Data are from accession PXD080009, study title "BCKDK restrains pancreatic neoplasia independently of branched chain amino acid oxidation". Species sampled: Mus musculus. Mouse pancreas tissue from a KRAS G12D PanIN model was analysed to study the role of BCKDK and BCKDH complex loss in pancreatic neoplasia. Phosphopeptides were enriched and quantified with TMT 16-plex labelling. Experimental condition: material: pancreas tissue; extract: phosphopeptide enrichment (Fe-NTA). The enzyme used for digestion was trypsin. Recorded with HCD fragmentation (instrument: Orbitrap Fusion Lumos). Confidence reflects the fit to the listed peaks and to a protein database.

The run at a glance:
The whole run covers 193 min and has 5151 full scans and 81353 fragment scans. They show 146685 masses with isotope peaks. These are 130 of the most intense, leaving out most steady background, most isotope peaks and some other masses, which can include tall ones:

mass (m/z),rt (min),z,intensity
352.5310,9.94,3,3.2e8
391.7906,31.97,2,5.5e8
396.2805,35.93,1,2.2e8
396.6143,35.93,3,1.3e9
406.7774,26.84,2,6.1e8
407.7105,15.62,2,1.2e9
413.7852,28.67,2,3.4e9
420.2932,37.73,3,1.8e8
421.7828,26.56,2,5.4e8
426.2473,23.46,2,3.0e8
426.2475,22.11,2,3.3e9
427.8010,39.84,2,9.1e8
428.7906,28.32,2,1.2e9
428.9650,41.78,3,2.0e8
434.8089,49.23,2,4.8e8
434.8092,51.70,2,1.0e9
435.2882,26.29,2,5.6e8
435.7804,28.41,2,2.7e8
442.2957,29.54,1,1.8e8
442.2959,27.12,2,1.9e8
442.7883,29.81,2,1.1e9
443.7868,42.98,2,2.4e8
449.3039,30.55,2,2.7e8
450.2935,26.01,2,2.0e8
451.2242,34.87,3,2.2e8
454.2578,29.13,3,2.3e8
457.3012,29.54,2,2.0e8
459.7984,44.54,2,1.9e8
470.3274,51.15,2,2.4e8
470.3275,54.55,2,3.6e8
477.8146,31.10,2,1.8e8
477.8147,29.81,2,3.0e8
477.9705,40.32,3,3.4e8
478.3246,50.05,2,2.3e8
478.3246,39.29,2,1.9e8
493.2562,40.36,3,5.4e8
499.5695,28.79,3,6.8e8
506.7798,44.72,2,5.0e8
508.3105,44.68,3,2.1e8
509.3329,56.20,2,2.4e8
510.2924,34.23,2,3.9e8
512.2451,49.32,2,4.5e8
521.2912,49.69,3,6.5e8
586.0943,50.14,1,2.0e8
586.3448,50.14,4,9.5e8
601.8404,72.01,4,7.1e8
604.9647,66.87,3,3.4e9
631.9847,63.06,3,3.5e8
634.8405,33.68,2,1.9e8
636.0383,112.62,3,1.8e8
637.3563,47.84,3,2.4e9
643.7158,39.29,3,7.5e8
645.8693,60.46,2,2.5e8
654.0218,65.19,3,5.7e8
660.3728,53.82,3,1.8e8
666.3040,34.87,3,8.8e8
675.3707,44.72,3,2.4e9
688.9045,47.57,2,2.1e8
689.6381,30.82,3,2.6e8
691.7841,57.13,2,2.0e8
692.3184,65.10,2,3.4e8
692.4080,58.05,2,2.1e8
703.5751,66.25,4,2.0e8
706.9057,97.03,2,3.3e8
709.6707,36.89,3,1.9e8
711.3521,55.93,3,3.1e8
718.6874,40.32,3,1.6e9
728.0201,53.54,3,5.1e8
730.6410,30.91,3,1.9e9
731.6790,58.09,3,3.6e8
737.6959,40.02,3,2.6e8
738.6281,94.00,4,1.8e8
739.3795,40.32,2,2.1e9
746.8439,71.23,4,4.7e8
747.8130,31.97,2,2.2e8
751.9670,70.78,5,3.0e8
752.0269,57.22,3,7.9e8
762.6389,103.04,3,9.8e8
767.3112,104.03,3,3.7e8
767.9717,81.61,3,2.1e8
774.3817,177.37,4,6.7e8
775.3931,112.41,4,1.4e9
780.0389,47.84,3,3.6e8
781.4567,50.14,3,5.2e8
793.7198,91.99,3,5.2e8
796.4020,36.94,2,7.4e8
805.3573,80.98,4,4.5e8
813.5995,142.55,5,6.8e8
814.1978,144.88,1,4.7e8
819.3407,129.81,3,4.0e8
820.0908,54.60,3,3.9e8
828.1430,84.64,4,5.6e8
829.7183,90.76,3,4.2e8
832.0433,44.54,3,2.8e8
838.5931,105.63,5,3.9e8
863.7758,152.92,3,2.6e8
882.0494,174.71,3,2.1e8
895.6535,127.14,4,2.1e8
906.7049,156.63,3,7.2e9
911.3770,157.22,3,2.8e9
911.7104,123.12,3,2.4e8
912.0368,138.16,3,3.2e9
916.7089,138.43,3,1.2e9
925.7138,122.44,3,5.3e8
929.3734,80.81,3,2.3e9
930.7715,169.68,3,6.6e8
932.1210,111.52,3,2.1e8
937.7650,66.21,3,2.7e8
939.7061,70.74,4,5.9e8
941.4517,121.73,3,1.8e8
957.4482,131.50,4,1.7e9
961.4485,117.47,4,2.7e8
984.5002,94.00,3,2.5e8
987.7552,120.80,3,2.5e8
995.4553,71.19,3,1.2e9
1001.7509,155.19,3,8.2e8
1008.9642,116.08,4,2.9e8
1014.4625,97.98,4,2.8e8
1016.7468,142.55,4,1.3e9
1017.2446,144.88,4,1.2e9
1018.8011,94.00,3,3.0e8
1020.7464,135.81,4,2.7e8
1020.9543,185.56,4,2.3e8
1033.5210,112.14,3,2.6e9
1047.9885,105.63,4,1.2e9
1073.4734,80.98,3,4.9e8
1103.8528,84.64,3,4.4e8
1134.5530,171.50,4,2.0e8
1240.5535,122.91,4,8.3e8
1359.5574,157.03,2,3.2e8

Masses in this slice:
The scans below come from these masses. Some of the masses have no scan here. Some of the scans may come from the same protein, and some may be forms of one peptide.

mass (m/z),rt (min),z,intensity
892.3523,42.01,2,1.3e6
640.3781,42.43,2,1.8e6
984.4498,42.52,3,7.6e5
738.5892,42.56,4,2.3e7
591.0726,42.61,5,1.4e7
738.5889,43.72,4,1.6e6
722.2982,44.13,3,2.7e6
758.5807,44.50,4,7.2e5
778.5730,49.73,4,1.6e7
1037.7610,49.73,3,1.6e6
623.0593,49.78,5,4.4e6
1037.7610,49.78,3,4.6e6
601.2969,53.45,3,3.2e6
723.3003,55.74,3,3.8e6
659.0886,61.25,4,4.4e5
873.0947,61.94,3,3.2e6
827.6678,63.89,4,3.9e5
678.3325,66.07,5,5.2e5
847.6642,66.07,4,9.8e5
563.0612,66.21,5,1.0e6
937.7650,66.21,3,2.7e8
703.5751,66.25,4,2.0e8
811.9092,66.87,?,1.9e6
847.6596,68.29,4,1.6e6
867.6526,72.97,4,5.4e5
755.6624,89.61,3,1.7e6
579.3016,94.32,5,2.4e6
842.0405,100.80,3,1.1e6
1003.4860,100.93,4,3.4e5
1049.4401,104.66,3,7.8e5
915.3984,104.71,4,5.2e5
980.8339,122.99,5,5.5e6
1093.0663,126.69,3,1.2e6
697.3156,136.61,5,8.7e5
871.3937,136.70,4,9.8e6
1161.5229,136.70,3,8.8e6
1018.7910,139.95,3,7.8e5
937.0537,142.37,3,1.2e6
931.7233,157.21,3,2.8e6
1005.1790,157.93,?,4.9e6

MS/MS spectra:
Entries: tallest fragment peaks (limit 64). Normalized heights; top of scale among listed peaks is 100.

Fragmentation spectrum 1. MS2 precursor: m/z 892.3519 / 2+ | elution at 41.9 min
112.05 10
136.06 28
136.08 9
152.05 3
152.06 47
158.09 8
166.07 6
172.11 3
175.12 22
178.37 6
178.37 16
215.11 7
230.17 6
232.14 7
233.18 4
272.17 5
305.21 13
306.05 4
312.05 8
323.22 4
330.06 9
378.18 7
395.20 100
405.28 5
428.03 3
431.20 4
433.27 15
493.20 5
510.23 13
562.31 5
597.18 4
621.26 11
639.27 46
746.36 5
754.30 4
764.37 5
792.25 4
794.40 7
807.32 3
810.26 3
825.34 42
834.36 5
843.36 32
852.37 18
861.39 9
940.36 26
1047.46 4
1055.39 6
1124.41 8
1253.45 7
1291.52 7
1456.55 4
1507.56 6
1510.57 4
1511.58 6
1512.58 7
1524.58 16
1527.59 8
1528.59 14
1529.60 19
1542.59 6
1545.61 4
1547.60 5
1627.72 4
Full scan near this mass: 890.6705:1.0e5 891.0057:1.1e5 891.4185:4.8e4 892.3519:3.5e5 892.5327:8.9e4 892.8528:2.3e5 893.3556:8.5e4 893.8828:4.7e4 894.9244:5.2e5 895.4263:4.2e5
Assigned peaks: 136.08 is immonium Y; 158.09 is y1-NH3+; 175.12 is y1+; 215.11 is y2-NH3+; 232.14 is y2+; 305.21 is intact tag; 378.18 is y3-NH3+; 395.20 is y3+; 405.28 is a1+; 433.27 is b1+; 493.20 is y4-NH3+; 510.23 is y4+; 562.31 is b2+; 621.26 is y5-H2O+; 639.27 is y5+; 746.36 is b4-H3PO4+; 754.30 is y6+; 807.32 is y7-H2O+; 825.34 is y7+; 843.36 is precursor-H3PO4++; 861.39 is b5-H3PO4+; 940.36 is y8+; 1047.46 is b7-H3PO4+; 1055.39 is y9+; 1124.41 is y10-H3PO4+; 1253.45 is y11-H3PO4+; 1291.52 is b9-H3PO4+
Call: [+304.2071]-QES[+79.9663]DDADEDYGR [0.99]

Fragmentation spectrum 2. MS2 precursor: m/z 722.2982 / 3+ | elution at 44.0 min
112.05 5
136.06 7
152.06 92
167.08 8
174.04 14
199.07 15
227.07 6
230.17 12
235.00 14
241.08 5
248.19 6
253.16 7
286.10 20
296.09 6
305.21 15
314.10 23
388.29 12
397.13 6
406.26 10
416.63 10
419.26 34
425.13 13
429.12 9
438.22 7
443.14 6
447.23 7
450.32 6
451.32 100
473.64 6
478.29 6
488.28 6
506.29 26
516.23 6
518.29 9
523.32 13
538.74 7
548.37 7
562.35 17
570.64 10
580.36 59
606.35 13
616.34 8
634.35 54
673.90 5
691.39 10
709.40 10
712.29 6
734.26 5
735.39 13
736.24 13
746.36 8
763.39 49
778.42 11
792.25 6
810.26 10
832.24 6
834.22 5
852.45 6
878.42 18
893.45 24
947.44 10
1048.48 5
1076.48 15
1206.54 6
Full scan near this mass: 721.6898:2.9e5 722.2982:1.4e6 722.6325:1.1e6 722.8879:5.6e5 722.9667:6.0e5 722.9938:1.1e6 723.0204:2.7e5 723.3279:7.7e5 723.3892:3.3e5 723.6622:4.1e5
Assigned peaks: 305.21 is intact tag; 419.26 is b1+; 447.23 is y5-H3PO4++; 451.32 is y1+; 478.29 is a2+; 488.28 is b2-H2O+; 506.29 is b2+; 562.35 is y2-H2O+; 580.36 is y2+; 606.35 is a3+; 616.34 is b3-H2O+; 634.35 is b3+; 691.39 is y3-H2O+; 709.40 is y3+; 735.39 is a4+; 746.36 is b4-NH3+; 763.39 is b4+; 778.42 is y4-H3PO4+; 878.42 is b5+; 893.45 is y5-H3PO4+; 947.44 is b6-H3PO4+; 1076.48 is b7-H3PO4+
Call: [+304.2071]-NSQEDS[+79.9663]EDS[+79.9663]EEK[+304.2071] [0.99]

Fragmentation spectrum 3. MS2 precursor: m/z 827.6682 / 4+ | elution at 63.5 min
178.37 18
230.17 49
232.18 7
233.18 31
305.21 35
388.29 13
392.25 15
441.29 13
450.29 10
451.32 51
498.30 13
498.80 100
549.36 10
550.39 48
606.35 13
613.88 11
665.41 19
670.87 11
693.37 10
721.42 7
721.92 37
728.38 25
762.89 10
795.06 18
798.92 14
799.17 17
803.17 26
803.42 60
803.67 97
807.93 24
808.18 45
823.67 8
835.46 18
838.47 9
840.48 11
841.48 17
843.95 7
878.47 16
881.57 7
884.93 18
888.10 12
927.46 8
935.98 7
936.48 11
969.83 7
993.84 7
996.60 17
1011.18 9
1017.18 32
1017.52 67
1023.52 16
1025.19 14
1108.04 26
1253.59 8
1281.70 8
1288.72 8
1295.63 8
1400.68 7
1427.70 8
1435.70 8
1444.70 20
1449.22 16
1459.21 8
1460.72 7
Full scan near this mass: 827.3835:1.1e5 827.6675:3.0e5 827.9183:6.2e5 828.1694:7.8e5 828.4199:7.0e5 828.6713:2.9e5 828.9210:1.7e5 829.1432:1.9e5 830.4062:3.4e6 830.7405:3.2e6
Assigned peaks: 305.21 is intact tag; 392.25 is b1+; 441.29 is b3++; 451.32 is y1+; 549.36 is y4++; 550.39 is y2+; 613.88 is y5++; 665.41 is y3+; 721.92 is y7++; 803.17 is precursor-H3PO4++++; 803.42 is precursor-H3PO4++++ M+1; 803.67 is precursor-H3PO4++++ M+2; 843.95 is y9++; 878.47 is y10-H3PO4++; 881.57 is b3+; 927.46 is y10++; 935.98 is y11-H3PO4++; 936.48 is y11-H3PO4++ M+1; 1108.04 is y14-H3PO4++
Call: [+304.2071]-SGK[+304.2071]NSQEDS[+79.9663]EDSEEK[+304.2071]DVK[+304.2071] [0.98]

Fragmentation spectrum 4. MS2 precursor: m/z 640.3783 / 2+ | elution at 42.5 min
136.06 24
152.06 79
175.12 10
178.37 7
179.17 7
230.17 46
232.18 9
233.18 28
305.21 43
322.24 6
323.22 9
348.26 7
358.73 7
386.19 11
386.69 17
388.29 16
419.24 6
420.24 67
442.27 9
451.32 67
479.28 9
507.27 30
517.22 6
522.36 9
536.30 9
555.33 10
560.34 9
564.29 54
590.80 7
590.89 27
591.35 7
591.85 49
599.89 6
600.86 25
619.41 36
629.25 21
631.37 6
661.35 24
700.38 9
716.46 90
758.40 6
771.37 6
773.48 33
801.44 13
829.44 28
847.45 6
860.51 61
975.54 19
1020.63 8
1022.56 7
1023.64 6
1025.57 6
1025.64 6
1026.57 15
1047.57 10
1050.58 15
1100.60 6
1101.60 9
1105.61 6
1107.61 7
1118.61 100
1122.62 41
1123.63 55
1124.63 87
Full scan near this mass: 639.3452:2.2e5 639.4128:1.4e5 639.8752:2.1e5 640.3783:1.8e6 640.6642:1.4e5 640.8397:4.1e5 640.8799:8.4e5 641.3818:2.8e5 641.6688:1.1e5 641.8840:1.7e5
Assigned peaks: 305.21 is intact tag; 358.73 is y4++; 420.24 is b1+; 451.32 is y1+; 479.28 is a2+; 507.27 is b2+; 522.36 is y2+; 536.30 is a3+; 564.29 is b3+; 619.41 is y3+; 631.37 is precursor-H2O++; 661.35 is b4+; 716.46 is y4+; 758.40 is b5+; 773.48 is y5+; 801.44 is a6+; 829.44 is b6+; 860.51 is y6+
Call: [+304.2071]-DSGPPAK[+304.2071] [0.99]

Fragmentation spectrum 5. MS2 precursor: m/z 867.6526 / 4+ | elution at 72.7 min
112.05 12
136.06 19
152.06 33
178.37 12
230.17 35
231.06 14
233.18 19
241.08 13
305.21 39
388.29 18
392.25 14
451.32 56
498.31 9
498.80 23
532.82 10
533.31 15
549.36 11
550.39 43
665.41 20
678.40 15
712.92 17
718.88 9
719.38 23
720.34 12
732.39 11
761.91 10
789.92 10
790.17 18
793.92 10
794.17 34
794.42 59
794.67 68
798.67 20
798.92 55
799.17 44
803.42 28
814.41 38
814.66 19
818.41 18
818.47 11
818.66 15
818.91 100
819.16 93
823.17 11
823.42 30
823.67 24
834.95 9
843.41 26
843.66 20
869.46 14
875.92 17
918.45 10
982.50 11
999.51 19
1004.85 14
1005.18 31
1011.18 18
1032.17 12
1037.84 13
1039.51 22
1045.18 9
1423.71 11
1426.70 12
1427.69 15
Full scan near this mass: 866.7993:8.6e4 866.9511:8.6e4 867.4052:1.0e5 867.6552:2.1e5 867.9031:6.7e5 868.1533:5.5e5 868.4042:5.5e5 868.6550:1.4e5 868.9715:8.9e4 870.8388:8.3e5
Compared with scan 3, the neutral mass is about 159.94 Da heavier. Recurring here: that scan's b1+, y1+, y2+, y3+ and y4++.
Assigned peaks: 305.21 is intact tag; 392.25 is b1+; 451.32 is y1+; 498.31 is b4++; 532.82 is b5-H3PO4++; 549.36 is y4++; 550.39 is y2+; 665.41 is y3+; 678.40 is y6++; 712.92 is y7-H3PO4++; 718.88 is b8-H3PO4++; 761.91 is y7++; 834.95 is y9-H3PO4++; 918.45 is y10-H3PO4++
Call: [+304.2071]-SGK[+304.2071]NS[+79.9663]QEDS[+79.9663]EDS[+79.9663]EEK[+304.2071]DVK[+304.2071] [0.98]

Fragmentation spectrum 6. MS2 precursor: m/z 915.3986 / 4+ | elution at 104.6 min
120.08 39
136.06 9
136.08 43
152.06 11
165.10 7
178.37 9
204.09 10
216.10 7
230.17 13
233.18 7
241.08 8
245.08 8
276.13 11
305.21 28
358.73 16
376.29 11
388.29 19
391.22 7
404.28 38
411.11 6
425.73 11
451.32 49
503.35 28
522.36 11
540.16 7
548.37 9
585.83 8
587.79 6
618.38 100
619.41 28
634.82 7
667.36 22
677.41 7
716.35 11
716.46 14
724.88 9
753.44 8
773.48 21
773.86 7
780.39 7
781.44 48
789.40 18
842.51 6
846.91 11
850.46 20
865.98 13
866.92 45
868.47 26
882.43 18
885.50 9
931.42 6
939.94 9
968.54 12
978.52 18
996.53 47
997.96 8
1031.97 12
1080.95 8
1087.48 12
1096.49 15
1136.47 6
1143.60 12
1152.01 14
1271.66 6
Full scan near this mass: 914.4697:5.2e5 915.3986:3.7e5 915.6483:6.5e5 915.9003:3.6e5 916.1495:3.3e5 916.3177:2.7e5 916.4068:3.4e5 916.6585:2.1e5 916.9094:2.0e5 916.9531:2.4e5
Against scan 4, the neutral mass is about 2378.82 Da heavier. The peaks in common include that scan's y1+, y2+, y3+, y4+, y4++ and y5+.
Assigned peaks: 120.08 is immonium F; 136.08 is immonium Y; 216.10 is int. SQ; 245.08 is int. DE; 276.13 is int. QF; 305.21 is intact tag; 358.73 is y4++; 376.29 is a1+; 404.28 is b1+; 451.32 is y1+; 503.35 is b2+; 522.36 is y2+; 585.83 is y9-H3PO4++; 618.38 is b3+; 619.41 is y3+; 634.82 is y9++; 667.36 is y10-H3PO4++; 716.35 is y10++; 716.46 is y4+; 724.88 is y11-H3PO4++; 753.44 is a4+; 773.48 is y5+; 773.86 is y11++; 781.44 is b4+; 789.40 is y12-H3PO4++; 842.51 is y6-H3PO4+; 846.91 is y13-H3PO4++; 850.46 is b5-H2O+; 868.47 is b5+; 882.43 is y14-H3PO4++; 931.42 is y14++; 939.94 is y15-H3PO4++; 968.54 is a6+; 978.52 is b6-H2O+; 996.53 is b6+; 1080.95 is y17-H3PO4++; 1143.60 is b7+; 1271.66 is b8+
Call: [+304.2071]-VVDYSQFQES[+79.9663]DDADEDYGRDS[+79.9663]GPPAK[+304.2071] [0.99]

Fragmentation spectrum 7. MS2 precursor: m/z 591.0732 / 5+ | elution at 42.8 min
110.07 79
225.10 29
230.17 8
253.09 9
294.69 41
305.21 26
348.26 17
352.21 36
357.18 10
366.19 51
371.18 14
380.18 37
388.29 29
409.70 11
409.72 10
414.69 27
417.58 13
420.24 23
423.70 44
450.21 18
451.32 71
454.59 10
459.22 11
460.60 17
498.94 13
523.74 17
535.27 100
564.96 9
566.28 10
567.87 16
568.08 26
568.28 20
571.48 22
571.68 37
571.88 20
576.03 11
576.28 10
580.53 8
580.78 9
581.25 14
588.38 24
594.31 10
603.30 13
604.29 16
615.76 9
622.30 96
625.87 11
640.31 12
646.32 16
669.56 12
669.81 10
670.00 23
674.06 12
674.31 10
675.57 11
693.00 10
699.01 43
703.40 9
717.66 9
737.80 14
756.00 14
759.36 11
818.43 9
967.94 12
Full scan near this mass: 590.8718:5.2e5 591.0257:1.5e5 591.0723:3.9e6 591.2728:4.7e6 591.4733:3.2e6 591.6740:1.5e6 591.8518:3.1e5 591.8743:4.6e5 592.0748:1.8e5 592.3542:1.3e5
Assigned peaks: 110.07 is immonium H; 225.10 is int. SH; 253.09 is int. DH; 294.69 is y2++; 305.21 is intact tag; 352.21 is y3++; 371.18 is b4-H2O++; 380.18 is b4++; 409.72 is y4++; 414.69 is b5-H2O++; 417.58 is y5+++; 420.24 is b1+; 423.70 is b5++; 450.21 is b6-H2O++; 451.32 is y1+; 459.22 is b6++; 460.60 is y6+++; 498.94 is y7+++; 523.74 is b7++; 535.27 is b2+; 571.48 is precursor-H3PO4^5; 571.68 is precursor-H3PO4^5 M+1; 571.88 is precursor-H3PO4^5 M+2; 581.25 is b8++; 588.38 is y2+; 594.31 is a3+; 604.29 is b3-H2O+; 615.76 is b9-H3PO4++; 622.30 is b3+; 625.87 is y5++; 703.40 is y3+; 737.80 is b11-H3PO4++; 759.36 is b4+; 818.43 is y4+
Call: [+304.2071]-DDSHSAEDS[+79.9663]EDEK[+304.2071]DDHK[+304.2071] [0.95]

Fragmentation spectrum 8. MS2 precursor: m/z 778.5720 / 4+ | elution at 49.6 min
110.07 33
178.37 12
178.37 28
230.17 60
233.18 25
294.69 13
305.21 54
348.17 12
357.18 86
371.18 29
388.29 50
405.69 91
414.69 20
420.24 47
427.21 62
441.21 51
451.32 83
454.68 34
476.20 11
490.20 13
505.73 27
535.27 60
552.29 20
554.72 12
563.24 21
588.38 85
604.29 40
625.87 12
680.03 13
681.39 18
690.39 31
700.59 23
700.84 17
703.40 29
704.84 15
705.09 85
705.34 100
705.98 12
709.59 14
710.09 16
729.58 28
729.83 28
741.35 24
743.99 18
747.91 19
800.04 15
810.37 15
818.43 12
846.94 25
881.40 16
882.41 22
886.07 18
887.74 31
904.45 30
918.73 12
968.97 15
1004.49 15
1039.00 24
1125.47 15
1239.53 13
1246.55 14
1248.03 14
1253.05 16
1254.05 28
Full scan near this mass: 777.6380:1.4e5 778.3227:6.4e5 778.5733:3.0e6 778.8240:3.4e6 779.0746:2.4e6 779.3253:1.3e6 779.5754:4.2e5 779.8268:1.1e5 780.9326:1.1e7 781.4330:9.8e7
Compared with scan 7, this peptide measures about 159.93 Da heavier. Shared peaks include that scan's b1+, b2+, y1+, y2+, y2++, y3+, y4+ and y5++.
Assigned peaks: 110.07 is immonium H; 294.69 is y2++; 305.21 is intact tag; 371.18 is b4-H3PO4++; 420.24 is b1+; 451.32 is y1+; 454.68 is b5-H3PO4++; 490.20 is b6-H3PO4++; 535.27 is b2+; 554.72 is b7-H3PO4++; 588.38 is y2+; 604.29 is b3-H3PO4+; 625.87 is y5++; 681.39 is y6-H2O++; 690.39 is y6++; 703.40 is y3+; 741.35 is b4-H3PO4+; 747.91 is y7++; 818.43 is y4+; 846.94 is y9-H3PO4++; 904.45 is y10-H3PO4++; 968.97 is y11-H3PO4++; 1004.49 is y12-H3PO4++
Call: [+304.2071]-DDS[+79.9663]HS[+79.9663]AEDS[+79.9663]EDEK[+304.2071]DDHK[+304.2071] [0.99]

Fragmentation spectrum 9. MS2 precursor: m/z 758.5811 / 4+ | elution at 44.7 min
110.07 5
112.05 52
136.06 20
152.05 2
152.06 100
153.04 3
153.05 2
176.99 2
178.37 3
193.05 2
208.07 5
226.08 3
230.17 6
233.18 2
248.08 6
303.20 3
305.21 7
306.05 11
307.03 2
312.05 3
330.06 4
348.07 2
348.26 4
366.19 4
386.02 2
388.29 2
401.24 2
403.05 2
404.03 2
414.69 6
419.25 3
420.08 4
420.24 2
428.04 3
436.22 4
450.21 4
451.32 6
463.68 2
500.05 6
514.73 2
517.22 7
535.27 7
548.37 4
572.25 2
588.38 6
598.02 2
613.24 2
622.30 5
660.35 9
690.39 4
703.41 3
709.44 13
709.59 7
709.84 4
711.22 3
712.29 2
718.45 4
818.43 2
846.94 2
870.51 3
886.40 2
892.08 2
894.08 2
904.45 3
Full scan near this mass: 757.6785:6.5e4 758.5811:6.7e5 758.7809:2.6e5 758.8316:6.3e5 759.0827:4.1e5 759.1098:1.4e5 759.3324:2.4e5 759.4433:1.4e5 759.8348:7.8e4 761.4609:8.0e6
Compared with scan 8, this peptide measures about 79.96 Da lighter. The peaks in common include that scan's b1+, b2+, y1+, y2+, y3+, y4+ and y6++.
Assigned peaks: 110.07 is immonium H; 305.21 is intact tag; 414.69 is b5-H3PO4++; 420.24 is b1+; 450.21 is b6-H3PO4++; 451.32 is y1+; 463.68 is b5++; 514.73 is b7-H3PO4++; 535.27 is b2+; 572.25 is b8-H3PO4++; 588.38 is y2+; 622.30 is b3+; 690.39 is y6++; 703.41 is y3+; 818.43 is y4+; 846.94 is y9-H3PO4++; 904.45 is y10-H3PO4++
Call: [+304.2071]-DDSHS[+79.9663]AEDS[+79.9663]EDEK[+304.2071]DDHK[+304.2071] [0.95]

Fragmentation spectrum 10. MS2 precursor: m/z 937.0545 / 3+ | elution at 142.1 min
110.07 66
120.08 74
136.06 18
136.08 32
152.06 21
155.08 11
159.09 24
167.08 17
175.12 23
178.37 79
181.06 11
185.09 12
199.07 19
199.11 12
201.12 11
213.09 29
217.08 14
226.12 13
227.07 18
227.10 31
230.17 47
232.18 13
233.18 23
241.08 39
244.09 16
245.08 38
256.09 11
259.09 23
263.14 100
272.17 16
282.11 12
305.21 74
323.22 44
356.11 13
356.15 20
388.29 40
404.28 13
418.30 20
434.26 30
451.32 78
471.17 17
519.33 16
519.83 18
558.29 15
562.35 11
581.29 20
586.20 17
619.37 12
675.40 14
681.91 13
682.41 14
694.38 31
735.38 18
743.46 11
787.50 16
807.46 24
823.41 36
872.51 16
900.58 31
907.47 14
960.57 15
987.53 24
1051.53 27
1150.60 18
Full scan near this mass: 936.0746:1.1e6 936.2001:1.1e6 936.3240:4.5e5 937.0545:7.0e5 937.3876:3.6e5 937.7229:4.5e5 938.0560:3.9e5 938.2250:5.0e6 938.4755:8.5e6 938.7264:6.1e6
Assigned peaks: 120.08 is immonium F; 263.14 is y2+; 305.21 is intact tag; 434.26 is b1+; 581.29 is b2+; 694.38 is b3+; 743.46 is b4-CH4SO+; 807.46 is b4+; 872.51 is b5-CH4SO+; 987.53 is b6-CH4SO+; 1051.53 is b6+; 1150.60 is b7+
Call: [+304.2071]-EM[+15.9949]LLEDVGS[+79.9663]EEEPEEDDEAPF [0.75]

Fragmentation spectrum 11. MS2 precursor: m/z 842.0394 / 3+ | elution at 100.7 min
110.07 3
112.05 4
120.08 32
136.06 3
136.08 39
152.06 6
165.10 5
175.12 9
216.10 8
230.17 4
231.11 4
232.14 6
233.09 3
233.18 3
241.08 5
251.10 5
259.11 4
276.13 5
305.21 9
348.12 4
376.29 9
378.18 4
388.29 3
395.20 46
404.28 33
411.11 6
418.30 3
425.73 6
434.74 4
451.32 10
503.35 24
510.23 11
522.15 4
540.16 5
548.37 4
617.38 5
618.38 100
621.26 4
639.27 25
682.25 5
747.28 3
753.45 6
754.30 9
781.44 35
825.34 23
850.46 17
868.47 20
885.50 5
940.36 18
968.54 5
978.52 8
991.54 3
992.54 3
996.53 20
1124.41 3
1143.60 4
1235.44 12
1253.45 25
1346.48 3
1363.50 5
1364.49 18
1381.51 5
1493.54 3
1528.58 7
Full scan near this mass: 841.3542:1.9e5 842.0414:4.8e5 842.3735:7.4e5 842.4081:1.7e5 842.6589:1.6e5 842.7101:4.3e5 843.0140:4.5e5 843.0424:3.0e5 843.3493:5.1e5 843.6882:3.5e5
Against scan 1, the neutral mass is about 740.41 Da heavier. Shared peaks include that scan's y1+, y2+, y3+, y4+, y5+, y6+, y7+ and y8+.
Assigned peaks: 120.08 is immonium F; 136.08 is immonium Y; 175.12 is y1+; 216.10 is int. SQ; 232.14 is y2+; 233.09 is int. YS-H2O; 251.10 is int. YS; 276.13 is int. QF; 305.21 is intact tag; 376.29 is a1+; 378.18 is y3-NH3+; 395.20 is y3+; 404.28 is b1+; 503.35 is b2+; 510.23 is y4+; 618.38 is b3+; 621.26 is y5-H2O+; 639.27 is y5+; 682.25 is y12-H2O++; 753.45 is a4+; 754.30 is y6+; 781.44 is b4+; 825.34 is y7+; 850.46 is b5-H2O+; 868.47 is b5+; 940.36 is y8+; 968.54 is a6+; 978.52 is b6-H2O+; 996.53 is b6+; 1124.41 is y10+; 1143.60 is b7+; 1235.44 is y11-H2O+; 1253.45 is y11+; 1363.50 is y12-H2O+; 1364.49 is y12-NH3+; 1381.51 is y12+; 1528.58 is y13+
Call: [+304.2071]-VVDYSQFQES[-18.0106]DDADEDYGR [0.75]; [+304.2071]-VVDYSQFQESD[-18.0106]DADEDYGR [0.10]
The peaks do not settle the modification site.

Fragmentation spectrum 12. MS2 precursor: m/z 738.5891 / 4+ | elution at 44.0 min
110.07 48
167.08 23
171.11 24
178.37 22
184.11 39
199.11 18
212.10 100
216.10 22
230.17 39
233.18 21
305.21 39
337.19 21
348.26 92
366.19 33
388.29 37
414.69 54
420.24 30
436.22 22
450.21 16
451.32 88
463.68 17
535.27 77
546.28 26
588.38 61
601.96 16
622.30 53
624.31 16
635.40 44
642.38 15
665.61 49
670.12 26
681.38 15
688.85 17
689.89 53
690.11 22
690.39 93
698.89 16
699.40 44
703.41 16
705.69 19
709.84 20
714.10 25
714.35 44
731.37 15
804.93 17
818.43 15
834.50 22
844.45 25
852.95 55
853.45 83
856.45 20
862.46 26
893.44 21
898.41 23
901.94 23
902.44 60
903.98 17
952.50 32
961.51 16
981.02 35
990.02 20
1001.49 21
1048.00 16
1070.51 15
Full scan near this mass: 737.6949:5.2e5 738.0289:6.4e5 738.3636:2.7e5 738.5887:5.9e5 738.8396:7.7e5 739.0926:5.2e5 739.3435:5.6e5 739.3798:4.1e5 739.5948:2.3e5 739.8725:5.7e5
The same neutral mass as scan 7, at another charge. A modification may sit on another residue here, which would move the fragments between the two sites. Shared peaks include that scan's b1+, b2+, b3+, y1+, y2+, y3+ and y4+.
Assigned peaks: 110.07 is immonium H; 305.21 is intact tag; 414.69 is b5-H3PO4++; 420.24 is b1+; 450.21 is b6-H3PO4++; 451.32 is y1+; 463.68 is b5++; 535.27 is b2+; 588.38 is y2+; 622.30 is b3+; 681.38 is y6-H2O++; 690.39 is y6++; 703.41 is y3+; 714.10 is precursor-H3PO4++++; 714.35 is precursor-H3PO4++++ M+1; 818.43 is y4+; 1048.00 is y13-H3PO4++
Call: [+304.2071]-DDSHS[+79.9663]AEDSEDEK[+304.2071]DDHK[+304.2071] [0.98]

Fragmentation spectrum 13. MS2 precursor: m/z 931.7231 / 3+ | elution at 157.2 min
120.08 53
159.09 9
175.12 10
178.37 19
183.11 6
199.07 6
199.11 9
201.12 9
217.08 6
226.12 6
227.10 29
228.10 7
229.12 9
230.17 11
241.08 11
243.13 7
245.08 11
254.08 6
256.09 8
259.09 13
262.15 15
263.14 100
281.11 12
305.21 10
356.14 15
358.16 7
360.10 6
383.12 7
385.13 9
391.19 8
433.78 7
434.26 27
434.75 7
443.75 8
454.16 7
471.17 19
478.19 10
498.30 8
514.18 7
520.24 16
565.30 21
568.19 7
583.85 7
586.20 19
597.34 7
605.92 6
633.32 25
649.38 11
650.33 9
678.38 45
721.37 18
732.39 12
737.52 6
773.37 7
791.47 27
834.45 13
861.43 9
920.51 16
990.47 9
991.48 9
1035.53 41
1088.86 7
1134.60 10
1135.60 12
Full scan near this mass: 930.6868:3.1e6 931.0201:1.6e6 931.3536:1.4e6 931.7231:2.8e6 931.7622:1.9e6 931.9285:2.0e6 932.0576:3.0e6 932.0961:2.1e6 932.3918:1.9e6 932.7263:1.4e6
Assigned peaks: 120.08 is immonium F; 263.14 is y2+; 305.21 is intact tag; 356.14 is int. EEP; 358.16 is int. LED; 360.10 is int. EDD; 434.26 is b1+; 471.17 is int. PEED; 565.30 is b2+; 586.20 is int. PEEDD; 678.38 is b3+; 791.47 is b4+; 920.51 is b5+; 1035.53 is b6+; 1134.60 is b7+; 1135.60 is b7+ M+1
Call: [+304.2071]-EMLLEDVGS[+79.9663]EEEPEEDDEAPF [0.90]

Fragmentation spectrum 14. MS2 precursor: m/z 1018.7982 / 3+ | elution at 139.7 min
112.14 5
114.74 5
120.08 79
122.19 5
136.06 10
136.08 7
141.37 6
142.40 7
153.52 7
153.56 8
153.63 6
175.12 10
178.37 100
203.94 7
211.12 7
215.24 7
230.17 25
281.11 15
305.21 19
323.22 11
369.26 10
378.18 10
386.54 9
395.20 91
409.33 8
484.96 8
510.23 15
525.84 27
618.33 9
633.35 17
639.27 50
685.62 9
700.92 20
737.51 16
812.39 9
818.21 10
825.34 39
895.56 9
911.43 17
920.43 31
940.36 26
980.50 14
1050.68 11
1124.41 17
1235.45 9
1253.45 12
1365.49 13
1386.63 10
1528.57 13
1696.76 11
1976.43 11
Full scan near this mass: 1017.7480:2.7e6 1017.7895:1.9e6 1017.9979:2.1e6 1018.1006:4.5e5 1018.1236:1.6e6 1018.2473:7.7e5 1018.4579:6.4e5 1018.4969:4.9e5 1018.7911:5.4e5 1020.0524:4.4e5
Relative to scan 1, the neutral mass is about 1270.68 Da heavier. Shared peaks include scan 1's y1+, y3+, y4+, y5+, y7+ and y8+.
Assigned peaks: 120.08 is immonium F; 136.08 is immonium Y; 175.12 is y1+; 305.21 is intact tag; 369.26 is b1++; 378.18 is y3-NH3+; 395.20 is y3+; 510.23 is y4+; 525.84 is b4++; 639.27 is y5+; 737.51 is b1+; 825.34 is y7+; 940.36 is y8+; 1050.68 is b4+; 1124.41 is y10-H3PO4+; 1253.45 is y11-H3PO4+; 1528.57 is y13-H3PO4+
Call: [+304.2071]-K[+304.2071]VVDYSQFQES[+79.9663]DDADEDYGR [0.98]

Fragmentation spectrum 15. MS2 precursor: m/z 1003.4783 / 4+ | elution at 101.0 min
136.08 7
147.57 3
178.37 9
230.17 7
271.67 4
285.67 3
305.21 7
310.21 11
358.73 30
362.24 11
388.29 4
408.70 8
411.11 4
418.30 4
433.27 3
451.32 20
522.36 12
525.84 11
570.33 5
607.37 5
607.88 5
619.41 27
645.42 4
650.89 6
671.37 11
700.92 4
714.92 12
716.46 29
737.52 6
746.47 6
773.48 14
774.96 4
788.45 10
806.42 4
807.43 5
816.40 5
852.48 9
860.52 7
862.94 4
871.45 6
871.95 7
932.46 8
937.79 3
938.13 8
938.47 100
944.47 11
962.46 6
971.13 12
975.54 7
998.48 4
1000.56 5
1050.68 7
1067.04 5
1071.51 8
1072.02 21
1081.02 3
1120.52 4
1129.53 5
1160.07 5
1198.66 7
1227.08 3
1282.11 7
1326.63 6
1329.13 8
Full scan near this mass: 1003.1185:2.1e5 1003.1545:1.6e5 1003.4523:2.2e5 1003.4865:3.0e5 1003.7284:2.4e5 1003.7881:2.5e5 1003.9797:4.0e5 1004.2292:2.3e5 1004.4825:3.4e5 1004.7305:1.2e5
Against scan 6, this peptide measures about 352.32 Da heavier. The peaks in common include scan 6's y1+, y2+, y3+, y4+, y4++ and y5+.
Assigned peaks: 136.08 is immonium Y; 305.21 is intact tag; 310.21 is y3++; 358.73 is y4++; 451.32 is y1+; 522.36 is y2+; 525.84 is b4++; 607.37 is b5++; 607.88 is b5++ M+1; 619.41 is y3+; 650.89 is b6++; 714.92 is b7++; 716.46 is y4+; 737.52 is b1+; 773.48 is y5+; 788.45 is b8++; 852.48 is b9++; 860.52 is y6+; 975.54 is y7+; 1050.68 is b4+
Call: [+304.2071]-K[+304.2071]VVDYSQFQES[+79.9663]DDADEDYGRDSGPPAK[+304.2071] [0.55]; [+304.2071]-K[+304.2071]VVDYSQFQESDDADEDY[+79.9663]GRDSGPPAK[+304.2071] [0.40]
The peaks do not settle the modification site.

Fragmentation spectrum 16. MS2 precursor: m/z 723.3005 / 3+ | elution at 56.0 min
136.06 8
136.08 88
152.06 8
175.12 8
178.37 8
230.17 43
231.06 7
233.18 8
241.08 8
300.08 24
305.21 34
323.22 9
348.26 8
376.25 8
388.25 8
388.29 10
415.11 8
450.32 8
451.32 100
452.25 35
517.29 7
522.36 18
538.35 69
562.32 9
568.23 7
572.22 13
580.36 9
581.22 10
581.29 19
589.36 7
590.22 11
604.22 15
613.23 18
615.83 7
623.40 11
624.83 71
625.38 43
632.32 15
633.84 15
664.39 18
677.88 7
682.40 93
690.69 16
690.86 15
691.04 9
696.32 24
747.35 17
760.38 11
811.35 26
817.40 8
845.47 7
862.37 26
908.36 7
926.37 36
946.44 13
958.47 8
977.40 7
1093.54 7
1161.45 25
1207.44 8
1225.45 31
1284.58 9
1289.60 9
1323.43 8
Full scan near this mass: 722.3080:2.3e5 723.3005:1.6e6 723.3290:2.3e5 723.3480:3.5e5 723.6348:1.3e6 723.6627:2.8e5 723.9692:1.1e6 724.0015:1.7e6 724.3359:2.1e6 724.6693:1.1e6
Assigned peaks: 136.08 is immonium Y; 231.06 is int. DD; 305.21 is intact tag; 451.32 is y1+; 452.25 is b1+; 517.29 is b2-CH4SO+; 538.35 is y2+; 581.29 is b2+; 625.38 is y3+; 632.32 is b3-CH4SO+; 664.39 is y4-H2O+; 682.40 is y4+; 696.32 is b3+; 747.35 is b4-CH4SO+; 811.35 is b4+; 845.47 is y5+; 862.37 is b5-CH4SO+; 908.36 is b5-H2O+; 926.37 is b5+; 977.40 is b6-CH4SO+; 1225.45 is b8-H3PO4+; 1323.43 is b8+
Call: [+304.2071]-M[+15.9949]EDDDDS[+79.9663]DYGSSK[+304.2071] [0.99]

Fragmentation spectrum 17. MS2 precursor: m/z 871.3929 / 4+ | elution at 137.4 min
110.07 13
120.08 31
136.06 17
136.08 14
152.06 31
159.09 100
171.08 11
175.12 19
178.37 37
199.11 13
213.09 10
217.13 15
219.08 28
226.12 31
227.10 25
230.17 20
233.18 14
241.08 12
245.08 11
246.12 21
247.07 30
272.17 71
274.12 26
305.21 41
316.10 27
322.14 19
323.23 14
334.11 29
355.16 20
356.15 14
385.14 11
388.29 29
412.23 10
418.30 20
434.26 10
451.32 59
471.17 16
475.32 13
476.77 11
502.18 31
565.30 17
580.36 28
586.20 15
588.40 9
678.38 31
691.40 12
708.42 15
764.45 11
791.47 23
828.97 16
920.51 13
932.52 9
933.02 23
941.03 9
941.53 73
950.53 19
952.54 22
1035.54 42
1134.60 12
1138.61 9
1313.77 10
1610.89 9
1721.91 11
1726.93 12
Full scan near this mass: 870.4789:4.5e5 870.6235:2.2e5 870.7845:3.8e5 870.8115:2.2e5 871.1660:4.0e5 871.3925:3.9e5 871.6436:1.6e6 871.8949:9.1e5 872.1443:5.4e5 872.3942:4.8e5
Compared with scan 13, this peptide measures about 689.40 Da heavier. The peaks in common include scan 13's b1+, b2+, b3+, b4+, b5+, b6+ and b7+. Moved by the same mass: scan 13's y2+ to 952.54 (y5+ here).
Assigned peaks: 120.08 is immonium F; 305.21 is intact tag; 356.15 is int. EEP; 434.26 is b1+; 451.32 is y1+; 471.17 is int. PEED; 476.77 is y5++; 565.30 is b2+; 580.36 is y2+; 586.20 is int. PEEDD; 678.38 is b3+; 691.40 is y3-NH3+; 708.42 is y3+; 791.47 is b4+; 920.51 is b5+; 952.54 is y5+; 1035.54 is b6+; 1134.60 is b7+
Call: [+304.2071]-EMLLEDVGS[+79.9663]EEEPEEDDEAPFQEK[+304.2071] [0.90]

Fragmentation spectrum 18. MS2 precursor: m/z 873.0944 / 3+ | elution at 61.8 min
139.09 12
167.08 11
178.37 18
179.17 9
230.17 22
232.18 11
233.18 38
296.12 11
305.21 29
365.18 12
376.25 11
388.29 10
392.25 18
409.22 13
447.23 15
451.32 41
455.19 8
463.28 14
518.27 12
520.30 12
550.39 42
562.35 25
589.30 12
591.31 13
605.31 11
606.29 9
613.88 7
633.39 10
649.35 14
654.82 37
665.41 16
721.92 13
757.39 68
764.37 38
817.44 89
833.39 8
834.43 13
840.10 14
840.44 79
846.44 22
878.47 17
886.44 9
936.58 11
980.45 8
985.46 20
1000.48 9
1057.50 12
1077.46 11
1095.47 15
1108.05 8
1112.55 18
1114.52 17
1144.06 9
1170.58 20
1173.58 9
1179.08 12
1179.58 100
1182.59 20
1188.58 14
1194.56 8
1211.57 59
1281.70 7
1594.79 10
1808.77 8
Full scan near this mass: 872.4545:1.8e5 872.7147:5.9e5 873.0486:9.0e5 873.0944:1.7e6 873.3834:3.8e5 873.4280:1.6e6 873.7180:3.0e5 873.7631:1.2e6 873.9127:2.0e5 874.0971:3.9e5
Against scan 3, the neutral mass is about 690.38 Da lighter. Recurring here: scan 3's b1+, y1+, y2+, y3+ and y5++.
Assigned peaks: 305.21 is intact tag; 392.25 is b1+; 451.32 is y1+; 520.30 is b2+; 550.39 is y2+; 613.88 is y5++; 649.35 is b3+; 665.41 is y3+; 764.37 is b4+; 833.39 is b5-H2O+; 840.44 is precursor-H3PO4+++; 878.47 is y10-H3PO4++; 980.45 is b6+; 985.46 is b12-H3PO4++; 1077.46 is b7-H2O+; 1095.47 is b7+
Call: [+304.2071]-SQEDSEDS[+79.9663]EEK[+304.2071]DVK[+304.2071] [0.70]; [+304.2071]-SQEDS[+79.9663]EDSEEK[+304.2071]DVK[+304.2071] [0.25]
The peaks do not settle the modification site.

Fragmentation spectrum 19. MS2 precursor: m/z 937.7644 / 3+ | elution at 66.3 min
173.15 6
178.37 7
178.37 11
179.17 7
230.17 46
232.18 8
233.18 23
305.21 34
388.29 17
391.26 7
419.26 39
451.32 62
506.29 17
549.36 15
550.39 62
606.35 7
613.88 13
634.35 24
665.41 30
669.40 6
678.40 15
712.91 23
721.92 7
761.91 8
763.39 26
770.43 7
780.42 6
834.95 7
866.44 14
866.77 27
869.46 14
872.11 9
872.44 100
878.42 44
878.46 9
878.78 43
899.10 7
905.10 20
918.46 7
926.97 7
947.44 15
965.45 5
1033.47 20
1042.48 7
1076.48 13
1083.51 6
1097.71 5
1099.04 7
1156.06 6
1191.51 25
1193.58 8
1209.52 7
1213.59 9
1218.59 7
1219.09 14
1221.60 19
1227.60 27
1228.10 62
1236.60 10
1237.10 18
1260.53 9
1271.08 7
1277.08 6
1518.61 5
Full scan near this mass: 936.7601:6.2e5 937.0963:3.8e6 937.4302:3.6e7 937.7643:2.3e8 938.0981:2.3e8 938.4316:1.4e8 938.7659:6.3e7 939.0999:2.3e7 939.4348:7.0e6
Against scan 3, this peptide measures about 496.37 Da lighter. Recurring here: that scan's y1+, y2+, y3+, y4++ and y5++.
Assigned peaks: 305.21 is intact tag; 391.26 is a1+; 419.26 is b1+; 451.32 is y1+; 506.29 is b2+; 549.36 is y4++; 550.39 is y2+; 606.35 is a3+; 613.88 is y5++; 634.35 is b3+; 665.41 is y3+; 669.40 is y6-H2O++; 678.40 is y6++; 712.91 is y7-H3PO4++; 761.91 is y7++; 763.39 is b4+; 770.43 is y8-H3PO4++; 834.95 is y9-H3PO4++; 878.42 is b5+; 905.10 is precursor-H3PO4+++; 918.46 is y10-H3PO4++; 947.44 is b6-H3PO4+; 1076.48 is b7-H3PO4+; 1097.71 is y4+; 1191.51 is b8-H3PO4+
Call: [+304.2071]-NSQEDS[+79.9663]EDS[+79.9663]EEK[+304.2071]DVK[+304.2071] [0.99]

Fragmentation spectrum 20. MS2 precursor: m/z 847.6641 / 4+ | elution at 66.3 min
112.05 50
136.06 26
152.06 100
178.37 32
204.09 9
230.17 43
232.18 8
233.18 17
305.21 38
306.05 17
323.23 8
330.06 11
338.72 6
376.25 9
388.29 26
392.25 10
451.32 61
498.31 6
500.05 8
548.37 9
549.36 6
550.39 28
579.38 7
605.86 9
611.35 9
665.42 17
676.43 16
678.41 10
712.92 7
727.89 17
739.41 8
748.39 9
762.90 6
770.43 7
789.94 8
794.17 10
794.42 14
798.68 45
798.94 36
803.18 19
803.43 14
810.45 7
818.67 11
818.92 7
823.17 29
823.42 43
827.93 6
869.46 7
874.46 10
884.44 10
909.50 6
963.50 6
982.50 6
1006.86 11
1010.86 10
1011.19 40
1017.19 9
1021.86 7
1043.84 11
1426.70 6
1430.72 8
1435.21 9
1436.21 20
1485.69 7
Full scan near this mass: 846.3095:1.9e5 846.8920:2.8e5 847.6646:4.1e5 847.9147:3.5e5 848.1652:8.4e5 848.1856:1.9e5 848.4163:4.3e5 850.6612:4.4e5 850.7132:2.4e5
Compared with scan 5, the neutral mass is about 79.95 Da lighter. Shared peaks include scan 5's b1+, b4++, y1+, y2+, y3+, y4++ and y6++.
Assigned peaks: 305.21 is intact tag; 392.25 is b1+; 451.32 is y1+; 498.31 is b4++; 549.36 is y4++; 550.39 is y2+; 605.86 is b6++; 665.42 is y3+; 678.41 is y6++; 712.92 is y7-H3PO4++; 727.89 is b8++; 770.43 is y8-H3PO4++; 823.17 is precursor-H3PO4++++; 823.42 is precursor-H3PO4++++ M+1; 884.44 is b11-H3PO4++
Call: [+304.2071]-SGK[+304.2071]NSQEDS[+79.9663]EDS[+79.9663]EEK[+304.2071]DVK[+304.2071] [0.98]

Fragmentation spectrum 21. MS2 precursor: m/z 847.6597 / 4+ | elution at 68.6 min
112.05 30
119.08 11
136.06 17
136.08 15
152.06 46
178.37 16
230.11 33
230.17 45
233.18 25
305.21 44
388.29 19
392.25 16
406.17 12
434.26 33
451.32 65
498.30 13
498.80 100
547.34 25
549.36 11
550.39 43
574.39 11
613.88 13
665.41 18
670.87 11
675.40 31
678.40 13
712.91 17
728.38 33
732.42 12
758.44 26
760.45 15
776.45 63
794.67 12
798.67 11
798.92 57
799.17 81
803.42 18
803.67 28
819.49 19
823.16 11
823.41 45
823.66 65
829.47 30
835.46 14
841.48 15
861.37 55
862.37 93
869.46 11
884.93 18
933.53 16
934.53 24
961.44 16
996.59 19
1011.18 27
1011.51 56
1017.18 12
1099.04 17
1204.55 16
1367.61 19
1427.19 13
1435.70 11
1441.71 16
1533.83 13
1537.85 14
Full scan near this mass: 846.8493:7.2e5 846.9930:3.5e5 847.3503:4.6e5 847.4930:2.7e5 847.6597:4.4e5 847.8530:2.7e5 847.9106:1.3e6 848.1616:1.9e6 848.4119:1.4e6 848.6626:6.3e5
Assigned peaks: 305.21 is intact tag; 392.25 is b1+; 451.32 is y1+; 549.36 is y4++; 550.39 is y2+; 613.88 is y5++; 665.41 is y3+; 678.40 is y6++; 712.91 is y7-H3PO4++; 823.16 is precursor-H3PO4++++
Call: [+304.2071]-SGK[+304.2071]NSQEDS[+79.9663]EDS[+79.9663]EEK[+304.2071]DVK[+304.2071] [0.50]; [+304.2071]-SGK[+304.2071]NS[+79.9663]QEDSEDS[+79.9663]EEK[+304.2071]DVK[+304.2071] [0.35]
The peaks do not settle the modification site.

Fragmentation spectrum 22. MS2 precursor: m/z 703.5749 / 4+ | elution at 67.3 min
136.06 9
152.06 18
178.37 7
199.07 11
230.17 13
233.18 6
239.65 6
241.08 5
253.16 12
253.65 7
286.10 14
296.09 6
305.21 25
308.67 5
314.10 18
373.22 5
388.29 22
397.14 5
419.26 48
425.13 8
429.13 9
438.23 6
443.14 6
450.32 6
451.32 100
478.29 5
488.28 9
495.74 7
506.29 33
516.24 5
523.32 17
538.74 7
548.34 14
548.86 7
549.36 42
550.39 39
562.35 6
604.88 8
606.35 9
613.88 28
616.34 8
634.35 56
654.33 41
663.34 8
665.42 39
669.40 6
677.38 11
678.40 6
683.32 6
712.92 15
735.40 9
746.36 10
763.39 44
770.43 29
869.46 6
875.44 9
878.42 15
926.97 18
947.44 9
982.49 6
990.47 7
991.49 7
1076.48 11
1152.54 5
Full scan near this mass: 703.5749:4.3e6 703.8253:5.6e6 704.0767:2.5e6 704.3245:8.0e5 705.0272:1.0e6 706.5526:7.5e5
The same neutral mass as scan 19, at another charge. The peaks in common include that scan's b4+, b5+, y1+, y2+, y3+, y4++, y5++ and y6++.
Assigned peaks: 305.21 is intact tag; 419.26 is b1+; 451.32 is y1+; 478.29 is a2+; 488.28 is b2-H2O+; 506.29 is b2+; 548.34 is int. K[+304.2071]D; 549.36 is y4++; 550.39 is y2+; 562.35 is int. EK[+304.2071]; 604.88 is y5-H2O++; 606.35 is a3+; 613.88 is y5++; 616.34 is b3-H2O+; 634.35 is b3+; 665.42 is y3+; 669.40 is y6-H2O++; 677.38 is int. EK[+304.2071]D; 678.40 is y6++; 712.92 is y7-H3PO4++; 735.40 is a4+; 746.36 is b4-NH3+; 763.39 is b4+; 770.43 is y8-H3PO4++; 878.42 is b5+; 947.44 is b6-H3PO4+; 1076.48 is b7-H3PO4+
Call: [+304.2071]-NSQEDS[+79.9663]EDS[+79.9663]EEK[+304.2071]DVK[+304.2071] [0.99]

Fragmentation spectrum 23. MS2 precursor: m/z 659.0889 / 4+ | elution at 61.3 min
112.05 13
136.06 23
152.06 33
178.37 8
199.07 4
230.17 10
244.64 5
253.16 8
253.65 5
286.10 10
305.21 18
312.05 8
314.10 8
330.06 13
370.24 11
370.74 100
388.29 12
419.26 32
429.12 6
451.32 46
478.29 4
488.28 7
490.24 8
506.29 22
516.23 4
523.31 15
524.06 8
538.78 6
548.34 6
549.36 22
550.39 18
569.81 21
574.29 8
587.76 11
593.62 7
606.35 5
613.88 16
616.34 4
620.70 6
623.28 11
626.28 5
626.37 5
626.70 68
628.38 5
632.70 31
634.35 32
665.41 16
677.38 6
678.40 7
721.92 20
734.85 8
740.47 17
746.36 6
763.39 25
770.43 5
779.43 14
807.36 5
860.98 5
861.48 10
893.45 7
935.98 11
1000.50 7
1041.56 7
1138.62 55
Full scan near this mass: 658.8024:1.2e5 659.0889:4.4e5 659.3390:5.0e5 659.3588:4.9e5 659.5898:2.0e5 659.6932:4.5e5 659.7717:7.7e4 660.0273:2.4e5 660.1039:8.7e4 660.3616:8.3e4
Against scan 22, the neutral mass is about 177.94 Da lighter. Recurring here: scan 22's b3+, b4+, y1+, y2+, y3+, y4++, y5++ and y6++.
Assigned peaks: 305.21 is intact tag; 314.10 is int. EDS[-18.0106]; 419.26 is b1+; 429.12 is int. DS[-18.0106]ED; 451.32 is y1+; 478.29 is a2+; 488.28 is b2-H2O+; 506.29 is b2+; 549.36 is y4++; 550.39 is y2+; 606.35 is a3+; 613.88 is y5++; 616.34 is b3-H2O+; 634.35 is b3+; 665.41 is y3+; 677.38 is int. EK[+304.2071]D; 678.40 is y6++; 721.92 is y7++; 746.36 is b4-NH3+; 763.39 is b4+; 770.43 is y8-H2O++; 779.43 is y8++; 935.98 is y11++; 1000.50 is y12++
Call: [+304.2071]-NSQEDS[-18.0106]EDSEEK[+304.2071]DVK[+304.2071] [0.60]; [+304.2071]-NSQEDSE[-18.0106]DSEEK[+304.2071]DVK[+304.2071] [0.10]; [+304.2071]-NSQED[-18.0106]SEDSEEK[+304.2071]DVK[+304.2071] [0.10]; [+304.2071]-NSQEDSED[-18.0106]SEEK[+304.2071]DVK[+304.2071] [0.05]
The peaks do not settle the modification site.

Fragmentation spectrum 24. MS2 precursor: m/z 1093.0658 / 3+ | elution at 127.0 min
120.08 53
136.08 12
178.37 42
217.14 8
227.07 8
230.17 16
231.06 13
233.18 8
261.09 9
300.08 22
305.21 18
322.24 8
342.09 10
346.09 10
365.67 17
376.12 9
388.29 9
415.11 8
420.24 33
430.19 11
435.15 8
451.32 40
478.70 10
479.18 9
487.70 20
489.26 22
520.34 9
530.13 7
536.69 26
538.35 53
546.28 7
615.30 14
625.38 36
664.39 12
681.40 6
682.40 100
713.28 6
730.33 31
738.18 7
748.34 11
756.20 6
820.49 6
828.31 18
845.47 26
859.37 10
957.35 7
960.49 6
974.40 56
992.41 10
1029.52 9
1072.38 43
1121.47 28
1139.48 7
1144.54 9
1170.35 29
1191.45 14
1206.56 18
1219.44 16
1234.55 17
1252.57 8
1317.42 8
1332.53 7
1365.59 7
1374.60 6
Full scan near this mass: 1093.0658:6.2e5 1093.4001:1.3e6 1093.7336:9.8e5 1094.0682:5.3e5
Relative to scan 16, this peptide measures about 1109.30 Da heavier. Recurring here: scan 16's y1+, y2+, y3+, y4+ and y5+.
Assigned peaks: 120.08 is immonium F; 136.08 is immonium Y; 231.06 is int. DD; 261.09 is int. ME; 305.21 is intact tag; 346.09 is int. DDD; 376.12 is int. MED; 420.24 is b1+; 451.32 is y1+; 489.26 is b2-H3PO4+; 520.34 is y2-H2O+; 538.35 is y2+; 546.28 is b3-H3PO4+; 625.38 is y3+; 664.39 is y4-H2O+; 682.40 is y4+; 713.28 is b4-H3PO4+; 828.31 is b5-H3PO4+; 845.47 is y5+; 957.35 is b6-H3PO4+; 960.49 is y6+; 1029.52 is y7-H3PO4+; 1072.38 is b7-H3PO4+; 1144.54 is y8-H3PO4+; 1170.35 is b7+; 1219.44 is b8-H3PO4+; 1317.42 is b8+; 1332.53 is b9-H3PO4+; 1374.60 is y10-H3PO4+
Call: [+304.2071]-DS[+79.9663]GS[+79.9663]DEDFLMEDDDDS[+79.9663]DYGSSK[+304.2071] [0.98]

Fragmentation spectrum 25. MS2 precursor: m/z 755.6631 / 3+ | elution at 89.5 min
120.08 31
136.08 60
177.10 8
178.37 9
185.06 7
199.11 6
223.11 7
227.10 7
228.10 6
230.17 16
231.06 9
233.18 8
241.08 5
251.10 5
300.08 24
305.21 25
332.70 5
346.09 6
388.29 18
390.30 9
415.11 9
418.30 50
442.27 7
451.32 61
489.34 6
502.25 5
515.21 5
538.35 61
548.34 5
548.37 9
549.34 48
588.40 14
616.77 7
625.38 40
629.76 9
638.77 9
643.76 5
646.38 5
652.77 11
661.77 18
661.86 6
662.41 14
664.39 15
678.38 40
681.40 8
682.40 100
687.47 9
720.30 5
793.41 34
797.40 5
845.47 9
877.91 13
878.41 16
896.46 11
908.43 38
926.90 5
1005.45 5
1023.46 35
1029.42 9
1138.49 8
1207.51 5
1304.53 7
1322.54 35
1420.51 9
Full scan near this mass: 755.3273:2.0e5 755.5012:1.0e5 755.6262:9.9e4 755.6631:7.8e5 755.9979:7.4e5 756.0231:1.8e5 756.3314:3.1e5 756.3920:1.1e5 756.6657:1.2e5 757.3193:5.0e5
Against scan 24, the neutral mass is about 1012.21 Da lighter. The peaks in common include that scan's y1+, y2+, y3+, y4+ and y5+.
Assigned peaks: 136.08 is immonium Y; 231.06 is int. DD; 305.21 is intact tag; 332.70 is y4-H2O++; 346.09 is int. DDD; 390.30 is a1+; 418.30 is b1+; 451.32 is y1+; 538.35 is y2+; 549.34 is b2+; 625.38 is y3+; 664.39 is y4-H2O+; 678.38 is b3+; 682.40 is y4+; 793.41 is b4+; 845.47 is y5+; 908.43 is b5+; 1005.45 is b6-H2O+; 1023.46 is b6+; 1138.49 is b7+; 1207.51 is b8-H3PO4+; 1322.54 is b9-H3PO4+; 1420.51 is b9+
Call: [+304.2071]-LMEDDDDS[+79.9663]DYGSSK[+304.2071] [0.99]

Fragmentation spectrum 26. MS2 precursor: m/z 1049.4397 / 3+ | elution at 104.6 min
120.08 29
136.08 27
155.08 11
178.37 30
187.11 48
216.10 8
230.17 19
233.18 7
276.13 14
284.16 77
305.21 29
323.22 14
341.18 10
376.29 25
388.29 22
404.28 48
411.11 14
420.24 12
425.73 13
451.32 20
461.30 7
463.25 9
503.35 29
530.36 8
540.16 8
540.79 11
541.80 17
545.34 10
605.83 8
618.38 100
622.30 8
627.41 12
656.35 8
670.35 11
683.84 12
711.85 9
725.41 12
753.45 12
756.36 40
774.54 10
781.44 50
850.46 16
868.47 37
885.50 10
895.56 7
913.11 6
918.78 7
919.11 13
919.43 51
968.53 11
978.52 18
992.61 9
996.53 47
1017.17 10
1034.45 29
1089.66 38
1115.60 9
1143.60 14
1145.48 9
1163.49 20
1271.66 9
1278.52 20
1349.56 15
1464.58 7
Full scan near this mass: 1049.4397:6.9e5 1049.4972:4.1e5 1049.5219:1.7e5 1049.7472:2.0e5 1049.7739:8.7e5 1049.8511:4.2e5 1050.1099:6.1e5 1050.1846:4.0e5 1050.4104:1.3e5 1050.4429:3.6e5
Compared with scan 6, this peptide measures about 512.27 Da lighter. Recurring here: scan 6's b1+, b2+, b3+, b4+, b5+, b6+, b7+ and b8+.
Assigned peaks: 120.08 is immonium F; 136.08 is immonium Y; 155.08 is int. GP; 187.11 is y2+; 216.10 is int. SQ; 276.13 is int. QF; 284.16 is y3+; 305.21 is intact tag; 341.18 is y4+; 376.29 is a1+; 404.28 is b1+; 503.35 is b2+; 618.38 is b3+; 753.45 is a4+; 756.36 is y8+; 781.44 is b4+; 850.46 is b5-H2O+; 868.47 is b5+; 919.43 is y9+; 968.53 is a6+; 978.52 is b6-H2O+; 996.53 is b6+; 1034.45 is y10+; 1115.60 is a7+; 1143.60 is b7+; 1145.48 is y11-H2O+; 1163.49 is y11+; 1271.66 is b8+; 1278.52 is y12+; 1349.56 is y13+; 1464.58 is y14+
Call: [+304.2071]-VVDYSQFQES[+79.9663]DDADEDYGRDSGPPA [0.99]

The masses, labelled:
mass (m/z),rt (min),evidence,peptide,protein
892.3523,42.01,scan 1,[+304.2071]-QES[+79.9663]DDADEDYGR,Nucks1
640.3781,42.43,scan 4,[+304.2071]-DSGPPAK[+304.2071],Nucks1
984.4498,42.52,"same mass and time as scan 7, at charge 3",[+304.2071]-DDSHSAEDS[+79.9663]EDEK[+304.2071]DDHK[+304.2071],Nucks1
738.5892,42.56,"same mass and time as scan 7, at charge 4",[+304.2071]-DDSHSAEDS[+79.9663]EDEK[+304.2071]DDHK[+304.2071],Nucks1
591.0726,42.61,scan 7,[+304.2071]-DDSHSAEDS[+79.9663]EDEK[+304.2071]DDHK[+304.2071],Nucks1
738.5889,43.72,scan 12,[+304.2071]-DDSHS[+79.9663]AEDSEDEK[+304.2071]DDHK[+304.2071],Nucks1
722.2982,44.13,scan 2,[+304.2071]-NSQEDS[+79.9663]EDS[+79.9663]EEK[+304.2071],Nucks1
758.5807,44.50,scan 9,[+304.2071]-DDSHS[+79.9663]AEDS[+79.9663]EDEK[+304.2071]DDHK[+304.2071],Nucks1
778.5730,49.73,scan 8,[+304.2071]-DDS[+79.9663]HS[+79.9663]AEDS[+79.9663]EDEK[+304.2071]DDHK[+304.2071],Nucks1
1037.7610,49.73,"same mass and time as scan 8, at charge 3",[+304.2071]-DDS[+79.9663]HS[+79.9663]AEDS[+79.9663]EDEK[+304.2071]DDHK[+304.2071],Nucks1
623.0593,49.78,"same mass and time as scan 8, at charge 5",[+304.2071]-DDS[+79.9663]HS[+79.9663]AEDS[+79.9663]EDEK[+304.2071]DDHK[+304.2071],Nucks1
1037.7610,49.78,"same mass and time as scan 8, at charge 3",[+304.2071]-DDS[+79.9663]HS[+79.9663]AEDS[+79.9663]EDEK[+304.2071]DDHK[+304.2071],Nucks1
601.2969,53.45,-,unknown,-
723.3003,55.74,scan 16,[+304.2071]-M[+15.9949]EDDDDS[+79.9663]DYGSSK[+304.2071],Nucks1
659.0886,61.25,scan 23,[+304.2071]-NSQEDS[-18.0106]EDSEEK[+304.2071]DVK[+304.2071] (site uncertain),Nucks1
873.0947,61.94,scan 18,[+304.2071]-SQEDSEDS[+79.9663]EEK[+304.2071]DVK[+304.2071] (site uncertain),Nucks1
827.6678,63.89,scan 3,[+304.2071]-SGK[+304.2071]NSQEDS[+79.9663]EDSEEK[+304.2071]DVK[+304.2071],Nucks1
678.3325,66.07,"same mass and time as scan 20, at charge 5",[+304.2071]-SGK[+304.2071]NSQEDS[+79.9663]EDS[+79.9663]EEK[+304.2071]DVK[+304.2071],Nucks1
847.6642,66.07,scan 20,[+304.2071]-SGK[+304.2071]NSQEDS[+79.9663]EDS[+79.9663]EEK[+304.2071]DVK[+304.2071],Nucks1
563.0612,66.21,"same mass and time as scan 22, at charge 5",[+304.2071]-NSQEDS[+79.9663]EDS[+79.9663]EEK[+304.2071]DVK[+304.2071],Nucks1
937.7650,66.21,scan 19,[+304.2071]-NSQEDS[+79.9663]EDS[+79.9663]EEK[+304.2071]DVK[+304.2071],Nucks1
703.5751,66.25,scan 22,[+304.2071]-NSQEDS[+79.9663]EDS[+79.9663]EEK[+304.2071]DVK[+304.2071],Nucks1
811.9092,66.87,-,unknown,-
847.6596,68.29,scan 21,[+304.2071]-SGK[+304.2071]NSQEDS[+79.9663]EDS[+79.9663]EEK[+304.2071]DVK[+304.2071] (site uncertain),Nucks1
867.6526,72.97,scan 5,[+304.2071]-SGK[+304.2071]NS[+79.9663]QEDS[+79.9663]EDS[+79.9663]EEK[+304.2071]DVK[+304.2071],Nucks1
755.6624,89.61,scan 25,[+304.2071]-LMEDDDDS[+79.9663]DYGSSK[+304.2071],Nucks1
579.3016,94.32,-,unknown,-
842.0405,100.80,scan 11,[+304.2071]-VVDYSQFQES[-18.0106]DDADEDYGR (site uncertain),Nucks1
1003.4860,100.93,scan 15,[+304.2071]-K[+304.2071]VVDYSQFQES[+79.9663]DDADEDYGRDSGPPAK[+304.2071] (site uncertain),Nucks1
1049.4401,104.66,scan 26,[+304.2071]-VVDYSQFQES[+79.9663]DDADEDYGRDSGPPA,Nucks1
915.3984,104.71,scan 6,[+304.2071]-VVDYSQFQES[+79.9663]DDADEDYGRDS[+79.9663]GPPAK[+304.2071],Nucks1
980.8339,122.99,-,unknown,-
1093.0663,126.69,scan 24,[+304.2071]-DS[+79.9663]GS[+79.9663]DEDFLMEDDDDS[+79.9663]DYGSSK[+304.2071],Nucks1
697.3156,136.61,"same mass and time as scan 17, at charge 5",[+304.2071]-EMLLEDVGS[+79.9663]EEEPEEDDEAPFQEK[+304.2071],Nucks1
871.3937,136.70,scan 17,[+304.2071]-EMLLEDVGS[+79.9663]EEEPEEDDEAPFQEK[+304.2071],Nucks1
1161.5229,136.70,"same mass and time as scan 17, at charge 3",[+304.2071]-EMLLEDVGS[+79.9663]EEEPEEDDEAPFQEK[+304.2071],Nucks1
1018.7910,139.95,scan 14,[+304.2071]-K[+304.2071]VVDYSQFQES[+79.9663]DDADEDYGR,Nucks1
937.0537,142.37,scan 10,[+304.2071]-EM[+15.9949]LLEDVGS[+79.9663]EEEPEEDDEAPF (uncertain),"Nucks1, if the peptide is right"
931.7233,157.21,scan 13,[+304.2071]-EMLLEDVGS[+79.9663]EEEPEEDDEAPF,Nucks1
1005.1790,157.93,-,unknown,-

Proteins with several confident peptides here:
- Scans 1, 2, 3, 4, 5, 6, 7, 8, 9, 11, 12, 13, 14, 15, 16, 17, 18, 19, 20, 21, 22, 23, 24, 25 and 26: 17 peptides of Nuclear ubiquitous casein and cyclin-dependent kinase substrate 1 (Nucks1, Q80XU3). These scans cover residues 9-35, 50-67, 71-87 and 105-150 of its 234 residues. Scan 10 may belong here too.